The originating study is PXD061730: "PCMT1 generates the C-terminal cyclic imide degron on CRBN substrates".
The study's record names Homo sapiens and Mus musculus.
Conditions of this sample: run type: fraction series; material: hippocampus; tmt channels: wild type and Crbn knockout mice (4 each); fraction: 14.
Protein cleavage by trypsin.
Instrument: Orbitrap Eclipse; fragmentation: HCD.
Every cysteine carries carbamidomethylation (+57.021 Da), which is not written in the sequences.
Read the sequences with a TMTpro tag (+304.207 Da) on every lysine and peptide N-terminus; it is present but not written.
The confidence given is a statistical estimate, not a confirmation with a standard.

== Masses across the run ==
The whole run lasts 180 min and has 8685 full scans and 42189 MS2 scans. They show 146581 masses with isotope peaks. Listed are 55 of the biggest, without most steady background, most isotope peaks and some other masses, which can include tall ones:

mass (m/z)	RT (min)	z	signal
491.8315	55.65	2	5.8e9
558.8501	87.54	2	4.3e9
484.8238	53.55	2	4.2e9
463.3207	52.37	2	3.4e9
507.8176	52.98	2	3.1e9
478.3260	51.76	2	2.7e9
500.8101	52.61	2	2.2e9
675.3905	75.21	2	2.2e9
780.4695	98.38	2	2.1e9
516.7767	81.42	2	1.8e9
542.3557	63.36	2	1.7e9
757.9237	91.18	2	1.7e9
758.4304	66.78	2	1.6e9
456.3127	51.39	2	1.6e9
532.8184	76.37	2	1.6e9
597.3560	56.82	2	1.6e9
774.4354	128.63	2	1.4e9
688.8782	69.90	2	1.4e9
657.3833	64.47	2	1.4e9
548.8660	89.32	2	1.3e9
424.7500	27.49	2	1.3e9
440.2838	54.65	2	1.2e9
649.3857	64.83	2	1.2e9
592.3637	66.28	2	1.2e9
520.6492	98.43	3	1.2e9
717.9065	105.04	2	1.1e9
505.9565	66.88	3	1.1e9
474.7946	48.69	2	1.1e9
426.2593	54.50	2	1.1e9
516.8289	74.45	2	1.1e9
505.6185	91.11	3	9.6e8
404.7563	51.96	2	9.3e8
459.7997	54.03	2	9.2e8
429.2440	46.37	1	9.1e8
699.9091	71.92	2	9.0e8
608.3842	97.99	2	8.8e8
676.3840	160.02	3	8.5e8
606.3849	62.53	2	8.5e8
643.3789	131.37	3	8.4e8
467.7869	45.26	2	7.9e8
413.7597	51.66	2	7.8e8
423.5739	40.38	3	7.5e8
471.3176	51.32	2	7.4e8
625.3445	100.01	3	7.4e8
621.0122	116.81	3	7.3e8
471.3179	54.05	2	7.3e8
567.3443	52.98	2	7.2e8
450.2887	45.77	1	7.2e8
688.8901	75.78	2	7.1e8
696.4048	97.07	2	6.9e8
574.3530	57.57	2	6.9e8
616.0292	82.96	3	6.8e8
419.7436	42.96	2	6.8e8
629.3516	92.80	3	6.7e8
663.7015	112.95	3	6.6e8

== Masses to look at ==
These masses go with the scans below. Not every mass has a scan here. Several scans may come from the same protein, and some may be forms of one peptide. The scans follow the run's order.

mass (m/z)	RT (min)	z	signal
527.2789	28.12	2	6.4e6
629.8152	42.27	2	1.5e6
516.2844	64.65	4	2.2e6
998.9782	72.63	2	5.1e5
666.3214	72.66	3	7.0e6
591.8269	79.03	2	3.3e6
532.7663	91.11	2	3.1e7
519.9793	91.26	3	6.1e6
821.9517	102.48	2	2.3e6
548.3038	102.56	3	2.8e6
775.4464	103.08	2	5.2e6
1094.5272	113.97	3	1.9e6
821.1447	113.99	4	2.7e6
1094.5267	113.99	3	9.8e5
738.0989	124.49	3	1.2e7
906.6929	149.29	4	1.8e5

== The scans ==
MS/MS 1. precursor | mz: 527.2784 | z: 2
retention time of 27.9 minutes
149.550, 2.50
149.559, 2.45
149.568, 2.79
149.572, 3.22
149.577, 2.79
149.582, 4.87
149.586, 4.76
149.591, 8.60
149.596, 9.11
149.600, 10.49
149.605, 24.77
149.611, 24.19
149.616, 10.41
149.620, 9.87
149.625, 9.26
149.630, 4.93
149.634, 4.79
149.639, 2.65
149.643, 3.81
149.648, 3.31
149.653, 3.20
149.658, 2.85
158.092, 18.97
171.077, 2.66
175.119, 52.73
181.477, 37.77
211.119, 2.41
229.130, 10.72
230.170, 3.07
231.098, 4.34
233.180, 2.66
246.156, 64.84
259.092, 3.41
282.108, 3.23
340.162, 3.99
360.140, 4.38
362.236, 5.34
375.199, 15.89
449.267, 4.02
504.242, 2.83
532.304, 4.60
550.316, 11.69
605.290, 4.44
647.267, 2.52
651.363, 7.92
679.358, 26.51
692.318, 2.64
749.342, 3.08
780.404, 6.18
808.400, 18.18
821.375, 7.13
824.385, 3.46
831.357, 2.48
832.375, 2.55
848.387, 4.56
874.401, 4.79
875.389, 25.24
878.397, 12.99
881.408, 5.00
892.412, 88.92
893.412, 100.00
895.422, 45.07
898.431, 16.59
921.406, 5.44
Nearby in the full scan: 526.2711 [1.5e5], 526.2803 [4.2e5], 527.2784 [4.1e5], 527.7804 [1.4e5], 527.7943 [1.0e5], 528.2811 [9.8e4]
Peak labels:
y1 +R 175.119
y2 +A 246.156
y3 +E 375.199
y4 +E 504.242
y5 +T 605.290
y6 +S 692.318
b1 +G 362.236
b2 +S 449.267
b3 +T 550.316
b4 +E 679.358
b5 +E 808.400
y1-17 158.092
y2-17 229.130
b3-18 532.304
a4 651.363
a5 780.404
TEE internal 360.140
Rank 1: GSTEEAR 99%
From: Proline and serine-rich protein 2 (Proser2, Q8C5R2)

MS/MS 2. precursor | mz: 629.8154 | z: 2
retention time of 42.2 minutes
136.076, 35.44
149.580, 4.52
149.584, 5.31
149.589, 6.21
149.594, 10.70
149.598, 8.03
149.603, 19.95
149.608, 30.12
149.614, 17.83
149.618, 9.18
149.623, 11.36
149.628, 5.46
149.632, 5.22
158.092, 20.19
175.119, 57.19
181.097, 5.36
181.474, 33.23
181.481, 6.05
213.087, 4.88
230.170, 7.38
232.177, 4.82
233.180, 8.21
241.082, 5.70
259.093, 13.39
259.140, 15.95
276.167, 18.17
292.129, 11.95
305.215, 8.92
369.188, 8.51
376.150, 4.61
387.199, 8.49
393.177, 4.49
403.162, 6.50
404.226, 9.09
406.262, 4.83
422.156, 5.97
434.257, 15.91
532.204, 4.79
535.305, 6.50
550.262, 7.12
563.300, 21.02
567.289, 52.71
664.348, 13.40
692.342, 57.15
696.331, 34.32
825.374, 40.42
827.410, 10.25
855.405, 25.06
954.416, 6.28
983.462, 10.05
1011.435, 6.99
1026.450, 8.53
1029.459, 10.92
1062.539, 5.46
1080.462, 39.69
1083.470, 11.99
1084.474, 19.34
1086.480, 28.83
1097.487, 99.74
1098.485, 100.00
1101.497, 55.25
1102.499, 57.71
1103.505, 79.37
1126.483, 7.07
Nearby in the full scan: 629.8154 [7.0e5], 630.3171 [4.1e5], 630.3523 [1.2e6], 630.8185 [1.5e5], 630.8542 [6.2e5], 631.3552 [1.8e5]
Peak labels:
y1 +R 175.119
y2 +T 276.167
y3 +Q 404.226
y4 +Y 567.289
y5 +E 696.331
y6 +E 825.374
b1 +E 434.257
b2 +E 563.300
b3 +E 692.342
b4 +Y 855.405
b5 +Q 983.462
y1-17 158.092
y2-17 259.140
y3-17 387.199
y4-17 550.262
a1 406.262
a2 535.305
a3 664.348
a4 827.410
YQT internal 393.177
EEY internal 422.156
immonium Y 136.076
cleaved tag 305.215
Rank 1: EEEYQTR 99%
From: Regulating synaptic membrane exocytosis 1 (Rims1, F6VBV0)

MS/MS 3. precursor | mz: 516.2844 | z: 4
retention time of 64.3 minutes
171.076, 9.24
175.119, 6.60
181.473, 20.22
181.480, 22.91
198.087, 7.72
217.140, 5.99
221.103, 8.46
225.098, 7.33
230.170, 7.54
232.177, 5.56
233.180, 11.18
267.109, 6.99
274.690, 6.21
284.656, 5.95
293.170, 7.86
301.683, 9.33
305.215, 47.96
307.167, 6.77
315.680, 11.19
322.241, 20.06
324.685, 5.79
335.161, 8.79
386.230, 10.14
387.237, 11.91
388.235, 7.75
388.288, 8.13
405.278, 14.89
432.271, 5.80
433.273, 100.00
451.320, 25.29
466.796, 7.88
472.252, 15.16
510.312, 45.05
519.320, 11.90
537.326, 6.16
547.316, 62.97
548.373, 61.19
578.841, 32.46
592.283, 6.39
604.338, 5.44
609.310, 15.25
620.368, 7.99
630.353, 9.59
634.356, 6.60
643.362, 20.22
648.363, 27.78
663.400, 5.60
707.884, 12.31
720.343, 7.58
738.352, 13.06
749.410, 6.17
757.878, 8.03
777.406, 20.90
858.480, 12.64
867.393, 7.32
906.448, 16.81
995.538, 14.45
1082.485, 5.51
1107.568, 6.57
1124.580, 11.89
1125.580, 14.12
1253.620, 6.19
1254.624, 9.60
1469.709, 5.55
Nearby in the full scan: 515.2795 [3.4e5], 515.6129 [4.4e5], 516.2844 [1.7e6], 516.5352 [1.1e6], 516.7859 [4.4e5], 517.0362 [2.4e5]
Peak labels:
y1 +K 451.320
y2 +P 548.373
y2^2 274.690
y3 +D 663.400
y5^2 +LR 466.796
y6^2 +S 510.312
y7^2 +H 578.841
y7^3 386.230
y8^2 +E 643.362
y9^2 +E 707.884
b1 +Q 433.273
b2 +N 547.316
b3 +T 648.363
b4 +E 777.406
b5 +E 906.448
b10^2 757.878
y8-18^2 634.356
b3-18 630.353
a1 405.278
a2 519.320
a3 620.368
a4 749.410
HS internal 225.098
EH internal 267.109
SLRD internal 472.252
cleaved tag 305.215
Rank 1: QNTEEHSLRDPK 99%
From: Zinc transporter ZIP12 (Slc39a12, Q5FWH7)

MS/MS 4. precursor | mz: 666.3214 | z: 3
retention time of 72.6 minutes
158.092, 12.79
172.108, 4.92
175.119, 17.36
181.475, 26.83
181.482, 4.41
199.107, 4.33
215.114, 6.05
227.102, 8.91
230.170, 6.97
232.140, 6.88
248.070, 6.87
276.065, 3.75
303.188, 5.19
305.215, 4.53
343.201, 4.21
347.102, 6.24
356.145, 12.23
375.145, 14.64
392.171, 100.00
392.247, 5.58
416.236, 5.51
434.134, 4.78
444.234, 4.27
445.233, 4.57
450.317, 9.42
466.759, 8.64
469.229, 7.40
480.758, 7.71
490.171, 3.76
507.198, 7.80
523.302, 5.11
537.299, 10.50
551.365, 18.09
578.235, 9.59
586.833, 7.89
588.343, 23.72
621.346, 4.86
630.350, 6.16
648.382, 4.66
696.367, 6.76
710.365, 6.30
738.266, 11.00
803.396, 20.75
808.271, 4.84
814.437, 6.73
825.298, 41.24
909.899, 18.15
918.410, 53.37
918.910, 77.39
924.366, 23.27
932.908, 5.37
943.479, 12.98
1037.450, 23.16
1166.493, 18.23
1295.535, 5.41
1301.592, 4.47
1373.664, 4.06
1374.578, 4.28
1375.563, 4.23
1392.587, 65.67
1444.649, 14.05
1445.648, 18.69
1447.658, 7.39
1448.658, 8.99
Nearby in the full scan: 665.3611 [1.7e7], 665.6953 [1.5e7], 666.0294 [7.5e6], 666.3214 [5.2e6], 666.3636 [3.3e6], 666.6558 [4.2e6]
Peak labels:
y1 +R 175.119
y2 +G 232.140
y3 +C 392.171
y4 +D 507.198
y5 +A 578.235
y6 +C 738.266
y7 +S 825.298
y8 +V 924.366
y9 +L 1037.450
y10 +E 1166.493
y11 +E 1295.535
y12 +P 1392.587
b1 +S 392.247
b3^2 +GR 303.188
b5^2 +PE 416.236
b6^2 +E 480.758
b7^2 +L 537.299
b8^2 +V 586.833
b9^2 +S 630.350
b10^2 +C 710.365
b12^2 +AD 803.396
y1-17 158.092
y2-17 215.114
y3-17 375.145
y4-17 490.171
y7-17 808.271
y12-18 1374.578
y12-17 1375.563
b3-17 588.343
b4-17^2 343.201
b5-17 814.437
b6-17 943.479
b9-18^2 621.346
PE-28 internal 199.107
PE internal 227.102
SC internal 248.070
DC internal 276.065
CAD internal 347.102
PEE internal 356.145
SCAD internal 434.134
PEEL internal 469.229
cleaved tag 305.215
Rank 1: SGRPEELVSCADCGR 99%
From: Zinc finger protein DPF3 (Dpf3, P58269)

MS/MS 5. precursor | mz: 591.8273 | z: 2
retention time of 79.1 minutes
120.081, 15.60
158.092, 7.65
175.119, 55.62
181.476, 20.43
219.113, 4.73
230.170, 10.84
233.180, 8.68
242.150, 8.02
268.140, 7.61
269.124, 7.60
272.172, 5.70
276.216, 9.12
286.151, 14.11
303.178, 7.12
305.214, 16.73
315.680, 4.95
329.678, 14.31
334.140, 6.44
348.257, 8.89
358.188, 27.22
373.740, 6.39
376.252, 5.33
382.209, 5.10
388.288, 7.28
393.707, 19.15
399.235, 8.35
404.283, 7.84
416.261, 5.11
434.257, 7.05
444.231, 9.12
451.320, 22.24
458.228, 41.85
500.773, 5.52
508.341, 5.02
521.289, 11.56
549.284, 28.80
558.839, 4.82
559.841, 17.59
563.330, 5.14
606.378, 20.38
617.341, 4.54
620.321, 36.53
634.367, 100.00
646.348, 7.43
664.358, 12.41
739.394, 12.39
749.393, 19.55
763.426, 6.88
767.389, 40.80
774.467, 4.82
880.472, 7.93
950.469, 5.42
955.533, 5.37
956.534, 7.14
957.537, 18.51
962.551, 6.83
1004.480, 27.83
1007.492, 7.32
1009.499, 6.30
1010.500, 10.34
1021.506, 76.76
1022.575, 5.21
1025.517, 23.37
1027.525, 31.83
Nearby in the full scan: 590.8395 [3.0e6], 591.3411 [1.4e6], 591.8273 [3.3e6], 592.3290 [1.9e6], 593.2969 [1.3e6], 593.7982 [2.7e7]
Peak labels:
y1 +R 175.119
y2 +Q 303.178
y3 +L 416.261
y4 +F 563.330
y5 +A 634.367
y6 +D 749.393
b1 +E 434.257
b2 +D 549.284
b3 +A 620.321
b4 +F 767.389
b5 +L 880.472
y1-17 158.092
y2-17 286.151
y3-17 399.235
y5-17 617.341
a2 521.289
a4 739.394
DAF internal 334.140
immonium F 120.081
cleaved tag 305.214
Rank 1: EDAFLQR 99%
From: Epidermal growth factor receptor (Egfr, Q01279)

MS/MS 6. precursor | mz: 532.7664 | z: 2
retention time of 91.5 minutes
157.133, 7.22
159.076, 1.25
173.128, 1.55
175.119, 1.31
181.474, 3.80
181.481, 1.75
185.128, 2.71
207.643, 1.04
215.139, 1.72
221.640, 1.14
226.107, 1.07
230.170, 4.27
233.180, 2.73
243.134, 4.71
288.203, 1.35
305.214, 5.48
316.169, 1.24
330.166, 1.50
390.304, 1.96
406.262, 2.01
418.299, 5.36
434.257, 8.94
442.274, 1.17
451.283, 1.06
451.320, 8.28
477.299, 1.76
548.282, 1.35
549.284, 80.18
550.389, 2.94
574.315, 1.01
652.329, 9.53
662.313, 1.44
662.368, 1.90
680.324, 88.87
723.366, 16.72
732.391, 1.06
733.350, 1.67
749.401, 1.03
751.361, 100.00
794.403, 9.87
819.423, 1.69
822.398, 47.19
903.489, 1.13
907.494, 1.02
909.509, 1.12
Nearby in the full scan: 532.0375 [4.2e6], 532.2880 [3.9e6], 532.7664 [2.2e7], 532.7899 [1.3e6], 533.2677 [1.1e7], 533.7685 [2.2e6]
Peak labels: nothing assigned
Rank 1: no confident match

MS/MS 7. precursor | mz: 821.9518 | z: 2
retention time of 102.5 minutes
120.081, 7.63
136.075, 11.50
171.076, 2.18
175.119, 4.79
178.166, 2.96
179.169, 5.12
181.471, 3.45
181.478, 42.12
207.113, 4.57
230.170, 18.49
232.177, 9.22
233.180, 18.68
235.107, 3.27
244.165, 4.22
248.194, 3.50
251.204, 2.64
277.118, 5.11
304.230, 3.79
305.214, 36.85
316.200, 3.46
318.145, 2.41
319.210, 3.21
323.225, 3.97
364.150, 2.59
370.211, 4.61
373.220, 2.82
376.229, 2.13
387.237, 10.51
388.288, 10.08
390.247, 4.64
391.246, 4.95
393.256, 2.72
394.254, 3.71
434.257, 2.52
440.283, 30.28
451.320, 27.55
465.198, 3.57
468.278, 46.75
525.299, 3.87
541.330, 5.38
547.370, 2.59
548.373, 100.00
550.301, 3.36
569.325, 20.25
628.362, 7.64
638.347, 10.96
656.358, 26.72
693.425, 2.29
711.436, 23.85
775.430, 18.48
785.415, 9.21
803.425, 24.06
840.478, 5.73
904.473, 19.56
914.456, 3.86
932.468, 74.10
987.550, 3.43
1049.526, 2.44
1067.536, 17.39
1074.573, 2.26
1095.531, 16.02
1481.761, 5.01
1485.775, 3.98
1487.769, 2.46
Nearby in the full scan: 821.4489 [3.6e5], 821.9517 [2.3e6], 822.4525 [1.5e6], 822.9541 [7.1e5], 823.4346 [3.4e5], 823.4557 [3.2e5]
Peak labels:
y1 +K 451.320
y2 +P 548.373
y3 +Y 711.436
y4 +E 840.478
y5 +F 987.550
y6 +S 1074.573
b1 +Y 468.278
b2 +T 569.325
b3 +S 656.358
b4 +F 803.425
b5 +E 932.468
b6 +Y 1095.531
y3-18 693.425
b3-18 638.347
b4-18 785.415
b5-18 914.456
a1 440.283
a2 541.330
a3 628.362
a4 775.430
a5 904.473
a6 1067.536
SF-28 internal 207.113
SF internal 235.107
FE internal 277.118
SFE internal 364.150
TSFE internal 465.198
immonium F 120.081
immonium Y 136.075
cleaved tag 305.214
Rank 1: YTSFEYPK 99%
From: Beta-2-glycoprotein 1 (Apoh, Q01339)

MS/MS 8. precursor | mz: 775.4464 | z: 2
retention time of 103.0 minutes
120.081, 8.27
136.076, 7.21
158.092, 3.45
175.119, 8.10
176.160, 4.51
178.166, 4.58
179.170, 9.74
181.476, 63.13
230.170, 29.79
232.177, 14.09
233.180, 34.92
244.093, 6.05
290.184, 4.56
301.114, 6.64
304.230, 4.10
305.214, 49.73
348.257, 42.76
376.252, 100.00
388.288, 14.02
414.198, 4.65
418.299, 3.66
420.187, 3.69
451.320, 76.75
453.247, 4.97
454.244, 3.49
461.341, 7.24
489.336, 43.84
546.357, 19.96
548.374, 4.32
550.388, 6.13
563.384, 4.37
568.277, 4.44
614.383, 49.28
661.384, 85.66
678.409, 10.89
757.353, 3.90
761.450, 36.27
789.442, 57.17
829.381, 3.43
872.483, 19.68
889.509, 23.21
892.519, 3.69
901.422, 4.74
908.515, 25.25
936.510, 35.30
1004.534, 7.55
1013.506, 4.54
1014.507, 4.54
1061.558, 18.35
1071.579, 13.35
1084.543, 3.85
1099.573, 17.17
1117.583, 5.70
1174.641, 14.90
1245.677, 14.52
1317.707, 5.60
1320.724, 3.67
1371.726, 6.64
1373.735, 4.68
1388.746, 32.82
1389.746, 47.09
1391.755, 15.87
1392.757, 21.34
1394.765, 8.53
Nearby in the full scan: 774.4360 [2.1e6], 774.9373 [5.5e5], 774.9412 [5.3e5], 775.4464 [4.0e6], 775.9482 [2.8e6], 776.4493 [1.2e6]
Peak labels:
y1 +K 451.320
y2 +Y 614.383
y3 +F 761.450
y4 +Q 889.509
y5 +D 1004.534
y6 +G 1061.558
y7 +L 1174.641
b1 +A 376.252
b2 +L 489.336
b3 +G 546.357
b4 +D 661.384
b5 +Q 789.442
b6 +F 936.510
b7 +Y 1099.573
y4-17 872.483
a1 348.257
a2 461.341
a6 908.515
a7 1071.579
DQ internal 244.093
GDQ internal 301.114
LGDQ internal 414.198
immonium F 120.081
immonium Y 136.076
cleaved tag 305.214
Rank 1: ALGDQFYK 99%
From: Zinc finger protein DPF3 (Dpf3, P58269)

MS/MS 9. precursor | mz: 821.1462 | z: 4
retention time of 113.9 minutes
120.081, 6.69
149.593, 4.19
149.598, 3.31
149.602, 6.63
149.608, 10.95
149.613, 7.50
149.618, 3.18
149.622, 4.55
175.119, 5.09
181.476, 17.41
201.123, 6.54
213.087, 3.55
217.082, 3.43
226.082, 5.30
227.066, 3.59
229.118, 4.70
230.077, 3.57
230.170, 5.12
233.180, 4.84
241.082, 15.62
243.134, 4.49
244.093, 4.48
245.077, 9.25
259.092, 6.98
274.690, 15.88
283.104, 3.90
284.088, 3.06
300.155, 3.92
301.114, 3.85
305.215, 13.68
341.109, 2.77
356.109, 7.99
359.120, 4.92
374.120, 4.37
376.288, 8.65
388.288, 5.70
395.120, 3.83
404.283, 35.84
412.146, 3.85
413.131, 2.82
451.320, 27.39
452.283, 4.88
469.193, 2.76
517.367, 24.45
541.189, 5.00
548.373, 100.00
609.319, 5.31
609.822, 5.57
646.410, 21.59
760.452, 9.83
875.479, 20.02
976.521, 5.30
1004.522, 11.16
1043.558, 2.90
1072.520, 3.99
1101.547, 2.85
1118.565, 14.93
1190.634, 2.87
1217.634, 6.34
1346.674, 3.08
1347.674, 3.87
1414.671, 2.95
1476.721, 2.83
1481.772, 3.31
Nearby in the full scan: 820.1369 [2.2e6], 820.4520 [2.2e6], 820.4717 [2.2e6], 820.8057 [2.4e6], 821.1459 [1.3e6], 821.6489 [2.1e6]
Peak labels:
y1 +K 451.320
y2 +P 548.373
y2^2 274.690
b1 +V 404.283
b2 +L 517.367
b3 +E 646.410
b4 +N 760.452
b5 +D 875.479
b6 +E 1004.522
b7 +N 1118.565
b8 +V 1217.634
b9 +E 1346.674
b7-17 1101.547
a1 376.288
a6 976.521
VE-28 internal 201.123
DE-28 internal 217.082
EN-18 internal 226.082
DE-18 internal 227.066
VE internal 229.118
ND internal 230.077
EE-18 internal 241.082
LE internal 243.134
EN internal 244.093
DE internal 245.077
EE internal 259.092
EGN-18 internal 283.104
EGN internal 301.114
END-18 internal 341.109
EED-18 internal 356.109
END internal 359.120
EED internal 374.120
cleaved tag 305.215
b9 iso1 1347.674
Rank 1: VLENDENVEEGNEEEDLEEDVPK 99%
From: Zinc finger protein DPF3 (Dpf3, P58269)

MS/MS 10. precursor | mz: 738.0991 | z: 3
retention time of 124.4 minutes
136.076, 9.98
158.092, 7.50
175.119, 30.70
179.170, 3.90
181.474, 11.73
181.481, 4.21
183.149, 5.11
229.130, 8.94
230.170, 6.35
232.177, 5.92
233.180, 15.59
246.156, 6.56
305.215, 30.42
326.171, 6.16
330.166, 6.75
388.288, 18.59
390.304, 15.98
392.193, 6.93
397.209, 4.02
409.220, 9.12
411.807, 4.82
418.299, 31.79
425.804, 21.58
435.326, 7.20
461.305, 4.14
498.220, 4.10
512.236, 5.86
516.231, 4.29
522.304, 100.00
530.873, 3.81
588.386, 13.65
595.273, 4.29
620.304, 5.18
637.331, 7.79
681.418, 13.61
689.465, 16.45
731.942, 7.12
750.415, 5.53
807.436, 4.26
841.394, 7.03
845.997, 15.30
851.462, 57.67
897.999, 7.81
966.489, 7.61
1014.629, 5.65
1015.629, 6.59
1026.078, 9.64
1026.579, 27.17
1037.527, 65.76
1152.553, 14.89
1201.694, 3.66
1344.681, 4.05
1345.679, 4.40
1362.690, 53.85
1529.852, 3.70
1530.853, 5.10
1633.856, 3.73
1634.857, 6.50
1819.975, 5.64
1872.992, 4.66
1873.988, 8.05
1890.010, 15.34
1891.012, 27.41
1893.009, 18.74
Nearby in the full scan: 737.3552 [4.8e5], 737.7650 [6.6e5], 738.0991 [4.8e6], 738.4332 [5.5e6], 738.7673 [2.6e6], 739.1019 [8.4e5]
Peak labels:
y1 +R 175.119
y2 +A 246.156
y3 +Y 409.220
y4 +I 522.304
y5 +D 637.331
y6 +I 750.415
y7 +T 851.462
y8 +D 966.489
y9 +A 1037.527
y10 +D 1152.553
y12 +PI 1362.690
y13^2 +K 897.999
b1 +L 418.299
b2^2 +K 425.804
b4^2 +PI 530.873
b5^2 +D 588.386
b7^2 +AD 681.418
b8^2 +T 731.942
b10^2 +ID 845.997
y1-17 158.092
y2-17 229.130
y3-17 392.193
y5-17 620.304
y12-18 1344.681
a1 390.304
PID internal 326.171
DTI internal 330.166
PIDA internal 397.209
PIDAD internal 512.236
immonium Y 136.076
cleaved tag 305.215
y12-18 iso1 1345.679
Rank 1: LKPIDADTIDIYAR 99%
From: Gamma-aminobutyric acid receptor subunit delta (Gabrd, P22933)

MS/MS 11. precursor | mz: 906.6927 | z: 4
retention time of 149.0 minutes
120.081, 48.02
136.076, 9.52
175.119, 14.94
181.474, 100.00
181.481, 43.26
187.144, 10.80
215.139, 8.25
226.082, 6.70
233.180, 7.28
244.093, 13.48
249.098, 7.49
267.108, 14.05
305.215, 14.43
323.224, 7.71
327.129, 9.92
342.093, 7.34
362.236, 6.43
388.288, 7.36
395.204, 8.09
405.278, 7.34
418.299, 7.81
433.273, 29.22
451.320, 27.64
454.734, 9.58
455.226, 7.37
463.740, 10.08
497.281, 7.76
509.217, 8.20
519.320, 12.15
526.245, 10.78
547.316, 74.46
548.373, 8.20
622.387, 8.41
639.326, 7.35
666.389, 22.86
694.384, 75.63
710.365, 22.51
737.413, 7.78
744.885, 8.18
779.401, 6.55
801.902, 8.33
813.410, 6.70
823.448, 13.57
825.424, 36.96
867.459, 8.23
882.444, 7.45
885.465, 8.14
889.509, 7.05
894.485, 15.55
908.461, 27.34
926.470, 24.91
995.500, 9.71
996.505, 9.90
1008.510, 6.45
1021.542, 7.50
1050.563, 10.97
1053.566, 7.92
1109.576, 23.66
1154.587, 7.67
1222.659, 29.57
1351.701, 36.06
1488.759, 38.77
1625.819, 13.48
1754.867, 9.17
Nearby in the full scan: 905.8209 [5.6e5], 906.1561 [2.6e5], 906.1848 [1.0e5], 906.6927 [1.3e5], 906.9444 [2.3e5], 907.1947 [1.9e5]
Peak labels:
y1 +R 175.119
y3 +GY 395.204
y4 +M 526.245
y5 +L 639.326
y6 +A 710.365
y7 +I 823.448
y8 +A 894.485
y10 +SQ 1109.576
y11 +L 1222.659
y12 +E 1351.701
y13 +H 1488.759
y13^2 744.885
y14 +H 1625.819
y14^2 813.410
y15 +E 1754.867
b1 +Q 433.273
b2 +N 547.316
b3 +F 694.384
b4 +M 825.424
b5 +T 926.470
b7 +ID 1154.587
y4-17 509.217
b5-18 908.461
b6-18 1021.542
a1 405.278
a2 519.320
a3 666.389
TI-28 internal 187.144
TI internal 215.139
DQ internal 244.093
EH-18 internal 249.098
EH internal 267.108
immonium F 120.081
immonium Y 136.076
cleaved tag 305.215
Rank 1: QNFMTIDQDQSGTVEHHELSQAIALMGYR 99%
From: Grancalcin (Gca, Q8VC88)

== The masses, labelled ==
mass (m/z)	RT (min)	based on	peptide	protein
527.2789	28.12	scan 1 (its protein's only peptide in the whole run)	GSTEEAR	Proser2 (rests on one peptide)
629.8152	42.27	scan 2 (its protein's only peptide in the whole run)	EEEYQTR	Rims1 (rests on one peptide)
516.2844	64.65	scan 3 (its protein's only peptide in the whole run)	QNTEEHSLRDPK	Slc39a12 (rests on one peptide)
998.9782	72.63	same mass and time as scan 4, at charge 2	SGRPEELVSCADCGR	Dpf3
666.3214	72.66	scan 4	SGRPEELVSCADCGR	Dpf3
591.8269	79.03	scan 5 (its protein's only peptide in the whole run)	EDAFLQR	Egfr (rests on one peptide)
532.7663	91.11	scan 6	unknown	-
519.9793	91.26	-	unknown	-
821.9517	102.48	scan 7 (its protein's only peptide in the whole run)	YTSFEYPK	Apoh (rests on one peptide)
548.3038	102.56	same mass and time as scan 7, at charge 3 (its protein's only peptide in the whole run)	YTSFEYPK	Apoh (rests on one peptide)
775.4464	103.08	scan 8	ALGDQFYK	Dpf3
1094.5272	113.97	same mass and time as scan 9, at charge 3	VLENDENVEEGNEEEDLEEDVPK	Dpf3
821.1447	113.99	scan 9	VLENDENVEEGNEEEDLEEDVPK	Dpf3
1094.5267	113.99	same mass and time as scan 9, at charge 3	VLENDENVEEGNEEEDLEEDVPK	Dpf3
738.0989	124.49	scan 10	LKPIDADTIDIYAR	Gabrd
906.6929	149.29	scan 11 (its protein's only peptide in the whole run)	QNFMTIDQDQSGTVEHHELSQAIALMGYR	Gca (rests on one peptide)

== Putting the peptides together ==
- Scans 4, 8 and 9: 3 peptides of Zinc finger protein DPF3 (Dpf3, P58269). These scans cover residues 11-18, 145-167 and 275-289 of its 378 residues.